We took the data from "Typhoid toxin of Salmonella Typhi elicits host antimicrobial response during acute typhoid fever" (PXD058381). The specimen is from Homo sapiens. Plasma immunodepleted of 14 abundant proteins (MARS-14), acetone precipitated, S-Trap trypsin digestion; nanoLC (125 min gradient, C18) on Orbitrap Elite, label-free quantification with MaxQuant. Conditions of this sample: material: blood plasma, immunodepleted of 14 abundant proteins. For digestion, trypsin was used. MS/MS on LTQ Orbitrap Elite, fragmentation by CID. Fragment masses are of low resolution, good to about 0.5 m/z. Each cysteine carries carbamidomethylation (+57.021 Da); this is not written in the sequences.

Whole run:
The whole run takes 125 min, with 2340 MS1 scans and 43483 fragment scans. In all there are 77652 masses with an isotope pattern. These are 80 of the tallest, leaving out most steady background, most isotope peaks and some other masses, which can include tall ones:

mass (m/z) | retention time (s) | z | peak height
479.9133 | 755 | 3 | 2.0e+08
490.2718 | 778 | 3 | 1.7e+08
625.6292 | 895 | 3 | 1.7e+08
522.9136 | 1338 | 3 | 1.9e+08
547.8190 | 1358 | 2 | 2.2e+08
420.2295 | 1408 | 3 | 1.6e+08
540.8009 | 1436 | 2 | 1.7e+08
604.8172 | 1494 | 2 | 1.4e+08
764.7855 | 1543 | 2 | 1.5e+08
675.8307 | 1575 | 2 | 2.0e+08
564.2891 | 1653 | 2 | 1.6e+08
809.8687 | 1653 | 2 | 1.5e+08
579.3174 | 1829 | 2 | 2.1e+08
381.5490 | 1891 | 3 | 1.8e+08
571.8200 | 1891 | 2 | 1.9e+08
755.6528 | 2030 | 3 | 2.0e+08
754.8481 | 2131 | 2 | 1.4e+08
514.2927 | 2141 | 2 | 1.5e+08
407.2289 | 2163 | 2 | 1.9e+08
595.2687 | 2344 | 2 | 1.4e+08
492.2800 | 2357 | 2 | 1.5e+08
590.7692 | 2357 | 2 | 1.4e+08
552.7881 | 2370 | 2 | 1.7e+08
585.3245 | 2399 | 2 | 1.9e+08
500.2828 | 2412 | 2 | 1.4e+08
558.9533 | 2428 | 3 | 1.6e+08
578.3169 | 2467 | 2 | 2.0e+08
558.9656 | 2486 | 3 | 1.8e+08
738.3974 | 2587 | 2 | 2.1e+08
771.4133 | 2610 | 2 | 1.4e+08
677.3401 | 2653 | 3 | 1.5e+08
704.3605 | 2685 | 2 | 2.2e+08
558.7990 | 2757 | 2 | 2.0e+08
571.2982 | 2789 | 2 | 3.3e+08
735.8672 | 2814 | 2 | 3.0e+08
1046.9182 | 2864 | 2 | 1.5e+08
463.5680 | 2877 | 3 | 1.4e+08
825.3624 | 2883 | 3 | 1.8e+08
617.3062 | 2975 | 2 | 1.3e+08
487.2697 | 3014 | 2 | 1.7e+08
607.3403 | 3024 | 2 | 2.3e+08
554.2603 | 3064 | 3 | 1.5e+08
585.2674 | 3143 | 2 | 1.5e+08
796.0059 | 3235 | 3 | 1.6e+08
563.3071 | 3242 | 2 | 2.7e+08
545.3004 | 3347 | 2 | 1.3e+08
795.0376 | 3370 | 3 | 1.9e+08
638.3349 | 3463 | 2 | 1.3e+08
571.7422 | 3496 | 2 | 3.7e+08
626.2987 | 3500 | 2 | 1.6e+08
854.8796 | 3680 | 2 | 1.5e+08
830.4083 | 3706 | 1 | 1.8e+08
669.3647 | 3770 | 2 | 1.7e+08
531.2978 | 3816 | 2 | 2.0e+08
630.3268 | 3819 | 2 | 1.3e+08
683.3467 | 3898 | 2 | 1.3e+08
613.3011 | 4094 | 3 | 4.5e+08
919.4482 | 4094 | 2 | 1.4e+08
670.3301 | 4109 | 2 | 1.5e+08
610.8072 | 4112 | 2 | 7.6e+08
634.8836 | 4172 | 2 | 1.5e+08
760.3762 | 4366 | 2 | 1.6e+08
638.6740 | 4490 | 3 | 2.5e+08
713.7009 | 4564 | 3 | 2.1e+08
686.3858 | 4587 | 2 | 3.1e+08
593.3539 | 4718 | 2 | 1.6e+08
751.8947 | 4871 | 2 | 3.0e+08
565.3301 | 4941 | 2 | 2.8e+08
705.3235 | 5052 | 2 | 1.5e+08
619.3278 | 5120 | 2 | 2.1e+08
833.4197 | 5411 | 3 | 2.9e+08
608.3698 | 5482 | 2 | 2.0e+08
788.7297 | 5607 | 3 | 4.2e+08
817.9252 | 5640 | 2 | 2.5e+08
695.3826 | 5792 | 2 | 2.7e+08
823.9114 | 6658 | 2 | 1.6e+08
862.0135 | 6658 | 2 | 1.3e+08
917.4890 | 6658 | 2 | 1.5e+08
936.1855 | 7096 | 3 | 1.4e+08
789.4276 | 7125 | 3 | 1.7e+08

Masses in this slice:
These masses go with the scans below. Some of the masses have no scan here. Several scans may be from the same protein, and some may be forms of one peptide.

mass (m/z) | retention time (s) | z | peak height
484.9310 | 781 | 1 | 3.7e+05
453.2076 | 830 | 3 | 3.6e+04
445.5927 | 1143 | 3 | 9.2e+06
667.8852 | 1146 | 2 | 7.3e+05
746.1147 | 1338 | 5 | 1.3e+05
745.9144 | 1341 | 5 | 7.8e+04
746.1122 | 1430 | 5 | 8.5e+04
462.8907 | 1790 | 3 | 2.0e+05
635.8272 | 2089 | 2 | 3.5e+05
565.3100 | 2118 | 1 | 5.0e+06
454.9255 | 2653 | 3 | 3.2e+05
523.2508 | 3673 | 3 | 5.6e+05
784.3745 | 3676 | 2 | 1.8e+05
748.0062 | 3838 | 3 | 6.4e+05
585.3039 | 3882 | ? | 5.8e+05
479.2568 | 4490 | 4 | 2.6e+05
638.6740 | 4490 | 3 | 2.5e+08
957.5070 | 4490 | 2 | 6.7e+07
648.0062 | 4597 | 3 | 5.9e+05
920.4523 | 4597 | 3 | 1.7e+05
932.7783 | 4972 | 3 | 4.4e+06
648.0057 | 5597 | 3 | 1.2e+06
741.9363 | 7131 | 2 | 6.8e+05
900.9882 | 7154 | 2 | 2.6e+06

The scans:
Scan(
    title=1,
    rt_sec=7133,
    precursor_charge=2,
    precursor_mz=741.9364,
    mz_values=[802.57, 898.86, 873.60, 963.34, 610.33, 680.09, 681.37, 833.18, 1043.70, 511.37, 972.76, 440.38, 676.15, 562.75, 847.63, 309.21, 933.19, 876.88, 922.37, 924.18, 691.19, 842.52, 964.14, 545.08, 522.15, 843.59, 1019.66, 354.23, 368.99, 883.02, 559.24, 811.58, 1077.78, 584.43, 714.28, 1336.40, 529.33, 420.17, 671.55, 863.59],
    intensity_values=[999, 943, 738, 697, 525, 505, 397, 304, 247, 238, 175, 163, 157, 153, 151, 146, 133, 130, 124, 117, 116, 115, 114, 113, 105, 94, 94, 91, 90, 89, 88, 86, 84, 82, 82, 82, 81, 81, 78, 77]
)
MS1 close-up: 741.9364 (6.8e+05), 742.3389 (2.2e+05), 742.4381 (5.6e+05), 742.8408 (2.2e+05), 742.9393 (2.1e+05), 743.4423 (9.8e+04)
Assigned peaks:
  440.38 b4
  511.37 b5
  610.33 b6
  681.37 b7
  802.57 y8
  873.60 y9
  972.76 y10
  1043.70 y11
Top candidate: [Formyl]-NLIAAVAPGAFLGLK
Conf.: 40%
Not ruled out: anything else (60%)
Protein: Insulin-like growth factor-binding protein complex acid labile subunit (IGFALS, P35858), if the peptide is right

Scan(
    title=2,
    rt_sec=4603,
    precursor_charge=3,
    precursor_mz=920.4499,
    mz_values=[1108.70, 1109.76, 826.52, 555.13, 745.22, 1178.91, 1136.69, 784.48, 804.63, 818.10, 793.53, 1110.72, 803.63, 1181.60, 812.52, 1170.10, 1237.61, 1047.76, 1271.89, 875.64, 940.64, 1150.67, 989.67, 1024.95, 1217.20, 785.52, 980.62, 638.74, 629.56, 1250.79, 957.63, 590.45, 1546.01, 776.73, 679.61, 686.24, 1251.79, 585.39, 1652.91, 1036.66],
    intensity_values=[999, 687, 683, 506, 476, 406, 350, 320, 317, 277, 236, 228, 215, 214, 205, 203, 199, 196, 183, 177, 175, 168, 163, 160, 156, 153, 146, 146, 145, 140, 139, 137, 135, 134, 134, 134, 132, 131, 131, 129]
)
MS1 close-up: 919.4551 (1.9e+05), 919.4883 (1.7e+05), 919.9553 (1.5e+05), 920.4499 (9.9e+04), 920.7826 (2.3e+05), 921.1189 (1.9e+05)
Assigned peaks:
  555.13 y9^2
  629.56 b11-H2O^2
  638.74 b11^2
  745.22 b13^2
  784.48 y6
  785.52 y6+i
  826.52 b14^2
  940.64 y7
  957.63 b8
  1108.70 y9
  1109.76 y9+i
  1271.89 y10
Top candidate: CPFPSRPDNGFVNYPAK[Formyl]PTLYYK
Conf.: 35%
Not ruled out: CPFPSRPDNGFVNYPAKPT[Formyl]LYYK (5%); anything else (60%)
The peaks do not settle the modification site.
Protein: Beta-2-glycoprotein 1 (APOH, P02749), if the peptide is right

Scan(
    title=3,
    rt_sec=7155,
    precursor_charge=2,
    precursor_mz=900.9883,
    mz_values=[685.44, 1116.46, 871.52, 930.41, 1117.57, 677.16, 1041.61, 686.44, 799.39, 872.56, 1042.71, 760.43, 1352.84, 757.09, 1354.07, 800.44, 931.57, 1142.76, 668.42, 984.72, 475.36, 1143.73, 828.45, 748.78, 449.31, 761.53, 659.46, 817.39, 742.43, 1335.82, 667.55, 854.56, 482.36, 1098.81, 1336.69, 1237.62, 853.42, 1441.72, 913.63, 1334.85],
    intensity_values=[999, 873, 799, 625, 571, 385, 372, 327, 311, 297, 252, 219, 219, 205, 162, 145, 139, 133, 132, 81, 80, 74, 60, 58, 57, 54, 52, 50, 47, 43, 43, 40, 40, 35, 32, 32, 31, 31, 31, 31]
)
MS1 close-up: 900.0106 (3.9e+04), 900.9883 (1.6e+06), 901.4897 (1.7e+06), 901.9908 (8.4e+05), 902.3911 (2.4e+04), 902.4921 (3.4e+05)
Assigned peaks:
  449.31 b3
  475.36 y4
  659.46 b5
  667.55 y6-H2O
  668.42 y6-NH3
  677.16 y12^2
  685.44 y6
  686.44 y6+i
  742.43 b6-H2O
  757.09 y13^2
  760.43 b6
  761.53 b6+i
  799.39 b7-H2O
  800.44 b7-H2O+i
  817.39 b7
  853.42 y7-H2O
  854.56 y7-NH3
  871.52 y7
  872.56 y7+i
  930.41 b8
  931.57 b8+i
  984.72 y8
  1041.61 y9
  1042.71 y9+i
  1116.46 b9
  1117.57 b9+i
  1142.76 y10
  1143.73 y10+i
  1237.62 y11-H2O
  1334.85 y12-H2O
  1335.82 y12-NH3
  1336.69 y12-NH3+i
  1352.84 y12
Top candidate: [Formyl]-FICPLTGLWPINTLK
Conf.: 90%
Protein: Beta-2-glycoprotein 1 (APOH, P02749)

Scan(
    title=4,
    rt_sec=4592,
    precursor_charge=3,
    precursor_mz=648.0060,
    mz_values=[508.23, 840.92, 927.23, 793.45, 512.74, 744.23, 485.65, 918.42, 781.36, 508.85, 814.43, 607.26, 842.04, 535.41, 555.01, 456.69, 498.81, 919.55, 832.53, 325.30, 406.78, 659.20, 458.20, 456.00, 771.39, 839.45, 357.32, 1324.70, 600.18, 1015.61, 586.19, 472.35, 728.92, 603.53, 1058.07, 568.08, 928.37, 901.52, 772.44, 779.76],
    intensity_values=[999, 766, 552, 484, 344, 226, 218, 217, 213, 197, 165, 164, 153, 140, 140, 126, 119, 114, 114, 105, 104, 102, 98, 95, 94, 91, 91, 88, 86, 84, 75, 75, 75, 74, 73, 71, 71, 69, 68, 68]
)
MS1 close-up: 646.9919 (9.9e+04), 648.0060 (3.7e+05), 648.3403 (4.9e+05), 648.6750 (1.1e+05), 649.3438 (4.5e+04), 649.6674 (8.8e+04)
Assigned peaks:
  357.32 y3
  456.00 y4 or b8-NH3^2
  508.23 y9^2
  512.74 b9^2
  586.19 b10^2
  744.23 b13^2
  771.39 y7
  793.45 b14^2
  814.43 b7
  840.92 y15^2
  901.52 y8-NH3
  918.42 y8
  919.55 y8+i
  927.23 b8
  928.37 b8+i
  1015.61 y9
Top candidate: TCPKPDDLPFS[Formyl]TVVPLK
Conf.: 55%
Not ruled out: TCPKPDDLPFST[Formyl]VVPLK (30%)
The peaks do not settle the modification site.
Protein: Beta-2-glycoprotein 1 (APOH, P02749)

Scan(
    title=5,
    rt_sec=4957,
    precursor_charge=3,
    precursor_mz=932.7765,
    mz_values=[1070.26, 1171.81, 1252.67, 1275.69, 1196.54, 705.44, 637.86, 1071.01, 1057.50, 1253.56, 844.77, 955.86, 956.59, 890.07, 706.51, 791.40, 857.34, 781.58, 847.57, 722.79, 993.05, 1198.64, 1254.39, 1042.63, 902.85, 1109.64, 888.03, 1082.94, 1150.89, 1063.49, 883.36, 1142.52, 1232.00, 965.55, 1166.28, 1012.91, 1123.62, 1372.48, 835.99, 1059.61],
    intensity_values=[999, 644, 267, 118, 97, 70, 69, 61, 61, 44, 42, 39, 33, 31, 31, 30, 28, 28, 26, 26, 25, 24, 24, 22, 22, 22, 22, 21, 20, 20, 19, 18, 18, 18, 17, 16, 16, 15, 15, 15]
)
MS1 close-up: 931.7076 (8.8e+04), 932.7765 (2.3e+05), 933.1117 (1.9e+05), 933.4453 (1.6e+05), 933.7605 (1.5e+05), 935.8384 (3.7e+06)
Assigned peaks:
  1070.26 y11 or b20^2
  1071.01 y22^2
  1196.54 y24^2
  1252.67 y25^2
  1275.69 b25^2
Top candidate: CMLHNFGGNHGLFGALEAVNGGPEAAR
Conf.: 65%
Not ruled out: anything else (35%)
Protein: Alpha-N-acetylglucosaminidase (NAGLU, P54802), if the peptide is right

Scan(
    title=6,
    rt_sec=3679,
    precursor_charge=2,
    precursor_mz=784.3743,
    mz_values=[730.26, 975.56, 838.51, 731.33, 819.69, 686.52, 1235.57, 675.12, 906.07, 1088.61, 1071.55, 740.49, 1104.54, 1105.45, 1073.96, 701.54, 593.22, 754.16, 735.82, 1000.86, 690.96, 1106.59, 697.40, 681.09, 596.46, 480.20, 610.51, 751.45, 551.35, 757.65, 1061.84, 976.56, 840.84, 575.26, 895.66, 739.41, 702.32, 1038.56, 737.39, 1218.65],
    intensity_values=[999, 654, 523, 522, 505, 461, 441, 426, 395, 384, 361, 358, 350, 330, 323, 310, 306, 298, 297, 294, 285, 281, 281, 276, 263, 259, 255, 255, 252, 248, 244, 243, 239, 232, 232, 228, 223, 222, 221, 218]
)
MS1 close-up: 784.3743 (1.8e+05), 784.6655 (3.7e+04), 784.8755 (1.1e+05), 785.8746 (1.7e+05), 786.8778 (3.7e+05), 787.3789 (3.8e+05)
Assigned peaks:
  480.20 y3
  551.35 y4
  575.26 b4-H2O
  593.22 b4
  730.26 b5
  731.33 b5+i
  751.45 y6
  838.51 y7
  975.56 y8
  976.56 y8+i
  1088.61 b9
  1104.54 y9
  1235.57 b10
Top candidate: [Formyl]-CFKEHSSLAFWK
Conf.: 85%
Not ruled out: anything else (15%)
Protein: Beta-2-glycoprotein 1 (APOH, P02749)

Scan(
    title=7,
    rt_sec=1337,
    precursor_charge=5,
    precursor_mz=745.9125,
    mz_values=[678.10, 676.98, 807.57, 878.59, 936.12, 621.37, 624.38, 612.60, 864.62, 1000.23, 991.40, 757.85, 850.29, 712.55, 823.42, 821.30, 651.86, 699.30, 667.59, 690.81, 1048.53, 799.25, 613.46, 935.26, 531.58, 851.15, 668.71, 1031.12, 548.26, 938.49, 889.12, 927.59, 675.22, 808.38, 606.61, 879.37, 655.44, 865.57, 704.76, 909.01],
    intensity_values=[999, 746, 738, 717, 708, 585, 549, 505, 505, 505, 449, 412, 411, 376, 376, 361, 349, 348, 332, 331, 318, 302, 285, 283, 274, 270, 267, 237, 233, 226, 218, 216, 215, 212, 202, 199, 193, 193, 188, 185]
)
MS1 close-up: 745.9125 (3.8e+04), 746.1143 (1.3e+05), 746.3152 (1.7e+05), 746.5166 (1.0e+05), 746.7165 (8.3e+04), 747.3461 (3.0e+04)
Assigned peaks:
  531.58 y9^2
  621.37 b10^2
  676.98 y11^2 or b17^3
  678.10 b11^2
  699.30 y6
  757.85 b12^2
  807.57 b13^2
  864.62 b14^2
  878.59 y15^2
  889.12 b22^3
  935.26 y16^2
  1000.23 y17^2 or b8
Top candidate: NCETHKDDQLICVNENGGCEQYCSDHTGTKR
Conf.: 90%
Protein: Coagulation factor VII (F7, P08709)

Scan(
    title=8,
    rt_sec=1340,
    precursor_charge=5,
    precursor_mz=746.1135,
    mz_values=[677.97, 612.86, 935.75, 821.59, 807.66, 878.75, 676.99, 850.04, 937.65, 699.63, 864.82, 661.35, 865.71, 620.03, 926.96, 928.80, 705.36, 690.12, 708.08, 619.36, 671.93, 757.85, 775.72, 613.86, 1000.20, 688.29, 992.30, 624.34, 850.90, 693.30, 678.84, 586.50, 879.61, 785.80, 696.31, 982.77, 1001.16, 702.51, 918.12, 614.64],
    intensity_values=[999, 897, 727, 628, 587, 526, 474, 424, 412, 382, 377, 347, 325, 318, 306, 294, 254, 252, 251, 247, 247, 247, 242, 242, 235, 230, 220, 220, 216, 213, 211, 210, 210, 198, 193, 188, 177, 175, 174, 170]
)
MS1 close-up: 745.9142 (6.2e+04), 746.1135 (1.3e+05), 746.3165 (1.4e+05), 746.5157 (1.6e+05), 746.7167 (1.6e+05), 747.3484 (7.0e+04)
Compared with scan 7, this peptide measures about 1.01 Da heavier. Shared peaks include that scan's b11^2, b12^2, b13^2, y6, y15^2 and y16^2.
Assigned peaks:
  676.99 y11^2 or b17^3
  677.97 b11^2
  699.63 y6
  757.85 b12^2
  807.66 b13^2
  850.04 y14^2
  878.75 y15^2
  928.80 b15^2
  935.75 y16^2
  1000.20 b8 or y17^2
Top candidate: NCETHKDDQLICVNEN[Deamidated]GGCEQYCSDHTGTKR
Conf.: 55%
Not ruled out: NCETHKDDQLICVNENGGCEQ[Deamidated]YCSDHTGTKR (5%); NCETHKDDQLICVN[Deamidated]ENGGCEQYCSDHTGTKR (5%); anything else (35%)
The peaks do not settle the modification site.
Protein: Coagulation factor VII (F7, P08709), if the peptide is right

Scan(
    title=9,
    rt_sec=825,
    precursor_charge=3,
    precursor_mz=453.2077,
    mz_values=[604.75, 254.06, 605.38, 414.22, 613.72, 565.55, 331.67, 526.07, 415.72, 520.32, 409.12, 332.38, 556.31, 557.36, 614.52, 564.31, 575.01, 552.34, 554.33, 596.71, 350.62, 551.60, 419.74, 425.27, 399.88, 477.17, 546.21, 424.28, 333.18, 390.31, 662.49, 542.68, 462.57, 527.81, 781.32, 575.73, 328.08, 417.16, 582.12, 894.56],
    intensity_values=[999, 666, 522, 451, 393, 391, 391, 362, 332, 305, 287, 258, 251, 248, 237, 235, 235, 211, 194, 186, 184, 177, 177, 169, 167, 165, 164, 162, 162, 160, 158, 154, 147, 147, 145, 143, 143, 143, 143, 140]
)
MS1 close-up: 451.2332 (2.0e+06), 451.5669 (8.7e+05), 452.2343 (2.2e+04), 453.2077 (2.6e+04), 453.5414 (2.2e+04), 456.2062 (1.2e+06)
Assigned peaks: no assignments
Top candidate: none found

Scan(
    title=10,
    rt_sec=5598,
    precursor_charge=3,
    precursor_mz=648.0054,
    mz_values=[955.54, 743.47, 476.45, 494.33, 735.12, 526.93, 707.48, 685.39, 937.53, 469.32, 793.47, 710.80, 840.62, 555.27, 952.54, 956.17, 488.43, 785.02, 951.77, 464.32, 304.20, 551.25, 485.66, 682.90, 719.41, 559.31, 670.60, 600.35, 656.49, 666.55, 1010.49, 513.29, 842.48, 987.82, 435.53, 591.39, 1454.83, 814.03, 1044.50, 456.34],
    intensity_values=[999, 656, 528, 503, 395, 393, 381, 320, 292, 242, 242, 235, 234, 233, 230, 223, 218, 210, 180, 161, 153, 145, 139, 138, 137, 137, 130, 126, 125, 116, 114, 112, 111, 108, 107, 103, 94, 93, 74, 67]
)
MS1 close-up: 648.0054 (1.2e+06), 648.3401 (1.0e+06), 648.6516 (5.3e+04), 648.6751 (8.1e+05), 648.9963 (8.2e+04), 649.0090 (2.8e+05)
Assigned peaks:
  456.34 y4
  469.32 b8-H2O^2
  494.33 y9^2
  526.93 b9^2
  551.25 y10^2
  555.27 y5
  591.39 b10-H2O^2
  600.35 b10^2
  656.49 y6
  685.39 b12-H2O^2
  735.12 b13-H2O^2
  743.47 y7
  793.47 b14^2
  955.54 b8
  987.82 y9
Top candidate: [Formyl]-TCPKPDDLPFSTVVPLK
Conf.: 75%
Not ruled out: TCPK[Formyl]PDDLPFSTVVPLK (10%); anything else (15%)
The peaks do not settle the modification site.
Protein: Beta-2-glycoprotein 1 (APOH, P02749)

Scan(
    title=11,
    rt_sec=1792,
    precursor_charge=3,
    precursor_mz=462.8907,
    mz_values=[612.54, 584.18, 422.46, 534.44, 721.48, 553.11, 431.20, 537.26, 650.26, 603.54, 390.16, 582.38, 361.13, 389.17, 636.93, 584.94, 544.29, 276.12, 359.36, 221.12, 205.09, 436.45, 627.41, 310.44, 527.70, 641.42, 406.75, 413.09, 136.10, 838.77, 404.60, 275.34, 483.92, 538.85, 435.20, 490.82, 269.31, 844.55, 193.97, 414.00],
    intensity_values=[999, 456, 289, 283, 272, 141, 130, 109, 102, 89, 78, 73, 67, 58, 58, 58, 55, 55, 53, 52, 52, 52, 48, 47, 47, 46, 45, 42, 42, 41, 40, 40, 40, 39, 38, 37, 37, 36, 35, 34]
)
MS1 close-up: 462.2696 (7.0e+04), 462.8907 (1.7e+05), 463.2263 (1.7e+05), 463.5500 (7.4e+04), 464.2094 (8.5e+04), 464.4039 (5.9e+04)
Assigned peaks:
  221.12 b2
  361.13 y2
  389.17 b4-H2O
  422.46 y8^2
  490.82 y9^2
  534.44 y10^2
  544.29 b5
  584.18 y11^2
  603.54 y12-H2O^2
  612.54 y12^2
  641.42 b6
Top candidate: YGVSHPDAGAAWR
Conf.: 99%
Protein: Alpha-N-acetylglucosaminidase (NAGLU, P54802)

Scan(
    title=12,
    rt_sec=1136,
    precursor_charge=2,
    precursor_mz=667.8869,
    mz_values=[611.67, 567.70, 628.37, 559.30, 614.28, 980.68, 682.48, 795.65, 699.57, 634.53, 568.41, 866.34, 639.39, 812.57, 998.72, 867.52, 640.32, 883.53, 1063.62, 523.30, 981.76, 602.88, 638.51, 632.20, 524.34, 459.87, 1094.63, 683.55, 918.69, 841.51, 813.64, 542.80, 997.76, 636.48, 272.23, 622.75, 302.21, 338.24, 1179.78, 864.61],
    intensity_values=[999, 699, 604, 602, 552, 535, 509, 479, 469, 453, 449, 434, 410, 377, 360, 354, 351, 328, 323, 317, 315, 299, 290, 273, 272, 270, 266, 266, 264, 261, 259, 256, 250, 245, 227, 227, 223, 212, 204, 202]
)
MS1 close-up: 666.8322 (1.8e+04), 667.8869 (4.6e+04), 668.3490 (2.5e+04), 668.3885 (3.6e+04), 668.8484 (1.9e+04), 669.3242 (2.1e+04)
Assigned peaks:
  272.23 y2
  338.24 b3
  523.30 b5
  567.70 y10^2
  611.67 y11^2
  628.37 y5
  636.48 b6
  699.57 y6
  812.57 y7
  883.53 y8
  997.76 y9
  1063.62 b10
Top candidate: LSHNAIASLRPR
Conf.: 99%
Protein: Insulin-like growth factor-binding protein complex acid labile subunit (IGFALS, P35858)

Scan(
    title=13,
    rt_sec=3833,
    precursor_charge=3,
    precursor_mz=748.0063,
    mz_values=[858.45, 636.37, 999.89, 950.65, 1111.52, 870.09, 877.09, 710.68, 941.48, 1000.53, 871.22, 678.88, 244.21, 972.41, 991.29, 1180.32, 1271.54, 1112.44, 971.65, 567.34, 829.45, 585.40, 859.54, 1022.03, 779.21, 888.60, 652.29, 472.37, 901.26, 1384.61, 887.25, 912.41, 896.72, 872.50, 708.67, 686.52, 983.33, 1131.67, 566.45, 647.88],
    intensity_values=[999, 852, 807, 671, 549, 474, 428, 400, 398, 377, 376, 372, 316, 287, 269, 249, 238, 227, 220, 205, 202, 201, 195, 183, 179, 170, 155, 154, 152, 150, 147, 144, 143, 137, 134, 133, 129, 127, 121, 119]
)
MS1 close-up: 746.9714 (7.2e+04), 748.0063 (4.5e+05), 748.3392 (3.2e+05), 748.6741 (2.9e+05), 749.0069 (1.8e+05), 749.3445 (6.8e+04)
Assigned peaks:
  244.21 y2
  472.37 y4
  566.45 y10^2
  567.34 b4
  585.40 y5
  636.37 b10^2
  686.52 y6
  779.21 b13^2 or y14-H2O^2
  829.45 b14^2 or y15-H2O^2
  858.45 y8
  859.54 y8+i
  877.09 b15-H2O^2
  912.41 b7
  941.48 b16-H2O^2
  950.65 b16^2
  971.65 y9
  983.33 b8
  999.89 b17^2
  1111.52 b9
  1112.44 b9+i
  1131.67 y10
  1271.54 b10
  1384.61 b11
Top candidate: [Formyl]-KCSYTEDAQCIDGTIEVPK
Conf.: 65%
Not ruled out: KCS[Formyl]YTEDAQCIDGTIEVPK (10%); KCSYT[Formyl]EDAQCIDGTIEVPK (10%); anything else (15%)
The peaks do not settle the modification site.
Protein: Beta-2-glycoprotein 1 (APOH, P02749)

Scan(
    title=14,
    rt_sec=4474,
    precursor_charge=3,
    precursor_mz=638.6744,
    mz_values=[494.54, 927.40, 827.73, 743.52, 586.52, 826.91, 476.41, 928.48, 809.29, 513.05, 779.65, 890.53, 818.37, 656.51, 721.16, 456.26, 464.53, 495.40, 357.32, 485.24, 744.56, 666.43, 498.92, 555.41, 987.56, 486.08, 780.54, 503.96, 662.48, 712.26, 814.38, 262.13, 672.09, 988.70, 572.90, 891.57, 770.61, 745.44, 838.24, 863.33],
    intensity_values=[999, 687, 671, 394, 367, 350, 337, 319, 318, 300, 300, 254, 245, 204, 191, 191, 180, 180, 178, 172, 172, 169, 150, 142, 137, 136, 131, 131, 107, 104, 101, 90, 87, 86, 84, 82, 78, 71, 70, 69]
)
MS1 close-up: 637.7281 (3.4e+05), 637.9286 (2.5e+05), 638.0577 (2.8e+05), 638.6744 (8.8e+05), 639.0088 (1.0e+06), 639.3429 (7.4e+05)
Assigned peaks:
  262.13 b2
  357.32 y3
  456.26 y4
  464.53 b8^2
  494.54 y9^2
  503.96 b9-H2O^2
  513.05 b9^2
  555.41 y5
  586.52 b10^2
  656.51 y6
  743.52 y7
  744.56 y7+i
  770.61 b14-H2O^2
  779.65 b14^2
  814.38 b7
  826.91 y15^2
  827.73 b15^2
  890.53 y8
  891.57 y8+i
  927.40 b8
  928.48 b8+i
  987.56 y9
  988.70 y9+i
Top candidate: TCPKPDDLPFSTVVPLK
Conf.: 99%
Protein: Beta-2-glycoprotein 1 (APOH, P02749)

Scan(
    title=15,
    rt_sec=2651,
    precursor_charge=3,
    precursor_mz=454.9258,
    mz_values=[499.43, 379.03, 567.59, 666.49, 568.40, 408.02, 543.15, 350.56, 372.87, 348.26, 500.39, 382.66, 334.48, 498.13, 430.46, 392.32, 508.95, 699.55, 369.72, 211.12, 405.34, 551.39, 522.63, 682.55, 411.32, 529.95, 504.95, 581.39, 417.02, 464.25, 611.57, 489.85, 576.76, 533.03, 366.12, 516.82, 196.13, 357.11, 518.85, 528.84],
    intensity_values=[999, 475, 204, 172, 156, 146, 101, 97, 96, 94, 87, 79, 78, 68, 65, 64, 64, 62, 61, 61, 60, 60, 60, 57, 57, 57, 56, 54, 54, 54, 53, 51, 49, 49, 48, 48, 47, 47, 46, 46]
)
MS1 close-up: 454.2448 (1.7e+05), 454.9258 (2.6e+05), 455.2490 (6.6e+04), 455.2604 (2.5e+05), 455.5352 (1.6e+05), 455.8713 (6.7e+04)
Compared with scan 12, the neutral mass is about 28.00 Da heavier. The peaks in common include that scan's y6 and y10^2. Shifted by that mass: that scan's b3 to 366.12, b5 to 551.39.
Assigned peaks:
  211.12 b2-H2O
  348.26 b3-H2O
  350.56 y6^2
  366.12 b3
  379.03 y10^3
  408.02 y11^3
  499.43 y9^2
  551.39 b5
  567.59 y10^2
  699.55 y6
Top candidate: [Formyl]-LSHNAIASLRPR
Conf.: 75%
Not ruled out: LS[Formyl]HNAIASLRPR (10%); anything else (15%)
The peaks do not settle the modification site.
Protein: Insulin-like growth factor-binding protein complex acid labile subunit (IGFALS, P35858)

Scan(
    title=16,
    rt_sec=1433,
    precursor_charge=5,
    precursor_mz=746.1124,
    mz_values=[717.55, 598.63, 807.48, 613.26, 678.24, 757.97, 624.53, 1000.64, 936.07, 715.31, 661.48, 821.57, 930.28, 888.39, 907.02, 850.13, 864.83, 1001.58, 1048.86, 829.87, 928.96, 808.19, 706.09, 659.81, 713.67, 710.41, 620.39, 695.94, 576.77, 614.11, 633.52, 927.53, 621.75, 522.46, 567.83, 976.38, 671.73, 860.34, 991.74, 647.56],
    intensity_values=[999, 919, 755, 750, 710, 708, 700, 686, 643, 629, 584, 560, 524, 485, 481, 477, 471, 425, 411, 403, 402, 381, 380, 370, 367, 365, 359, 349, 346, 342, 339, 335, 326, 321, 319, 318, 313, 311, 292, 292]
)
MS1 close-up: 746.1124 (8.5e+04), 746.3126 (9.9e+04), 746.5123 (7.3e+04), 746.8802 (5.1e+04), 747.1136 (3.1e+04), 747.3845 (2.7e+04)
Assigned peaks:
  757.97 b12^2
  807.48 b13^2
  928.96 b15^2
  936.07 y16^2
  991.74 y17-H2O^2 or y17-NH3^2
  1000.64 y17^2
Top candidate: NCETHKDDQLICVNEN[Deamidated]GGCEQYCSDHTGTKR
Conf.: 25%
Not ruled out: N[Deamidated]CETHKDDQLICVNENGGCEQYCSDHTGTKR (10%); anything else (65%)
The peaks do not settle the modification site.
Protein: Coagulation factor VII (F7, P08709), if the peptide is right

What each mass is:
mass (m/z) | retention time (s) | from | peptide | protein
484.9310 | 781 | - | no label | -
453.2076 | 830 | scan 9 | no label | -
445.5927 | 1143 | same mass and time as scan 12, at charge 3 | LSHNAIASLRPR | IGFALS
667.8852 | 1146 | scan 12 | LSHNAIASLRPR | IGFALS
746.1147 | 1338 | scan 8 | NCETHKDDQLICVNEN[Deamidated]GGCEQYCSDHTGTKR (uncertain) | F7, if the peptide is right
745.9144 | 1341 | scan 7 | NCETHKDDQLICVNENGGCEQYCSDHTGTKR | F7
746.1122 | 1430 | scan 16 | NCETHKDDQLICVNEN[Deamidated]GGCEQYCSDHTGTKR (only a guess) | F7, if the peptide is right
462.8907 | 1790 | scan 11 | YGVSHPDAGAAWR | NAGLU
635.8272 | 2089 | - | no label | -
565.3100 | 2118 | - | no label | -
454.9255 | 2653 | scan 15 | [Formyl]-LSHNAIASLRPR (site uncertain) | IGFALS
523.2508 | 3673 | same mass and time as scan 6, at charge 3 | [Formyl]-CFKEHSSLAFWK | APOH
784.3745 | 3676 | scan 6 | [Formyl]-CFKEHSSLAFWK | APOH
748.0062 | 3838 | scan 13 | [Formyl]-KCSYTEDAQCIDGTIEVPK (site uncertain) | APOH
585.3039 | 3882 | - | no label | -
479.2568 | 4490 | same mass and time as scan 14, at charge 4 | TCPKPDDLPFSTVVPLK | APOH
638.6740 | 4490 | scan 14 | TCPKPDDLPFSTVVPLK | APOH
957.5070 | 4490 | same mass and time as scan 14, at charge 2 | TCPKPDDLPFSTVVPLK | APOH
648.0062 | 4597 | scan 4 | TCPKPDDLPFS[Formyl]TVVPLK (site uncertain) | APOH
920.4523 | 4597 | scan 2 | CPFPSRPDNGFVNYPAK[Formyl]PTLYYK (only a guess) | APOH, if the peptide is right
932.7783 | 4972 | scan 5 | CMLHNFGGNHGLFGALEAVNGGPEAAR (uncertain) | NAGLU, if the peptide is right
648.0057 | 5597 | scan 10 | [Formyl]-TCPKPDDLPFSTVVPLK (site uncertain) | APOH
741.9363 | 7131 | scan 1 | [Formyl]-NLIAAVAPGAFLGLK (only a guess) | IGFALS, if the peptide is right
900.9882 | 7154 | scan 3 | [Formyl]-FICPLTGLWPINTLK | APOH

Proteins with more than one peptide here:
- Scans 3, 4, 6, 10, 13 and 14: 4 peptides of Beta-2-glycoprotein 1 (APOH, P02749). These scans cover residues 22-38, 64-78 and 306-336 of its 345 residues. Scan 2 may belong here too.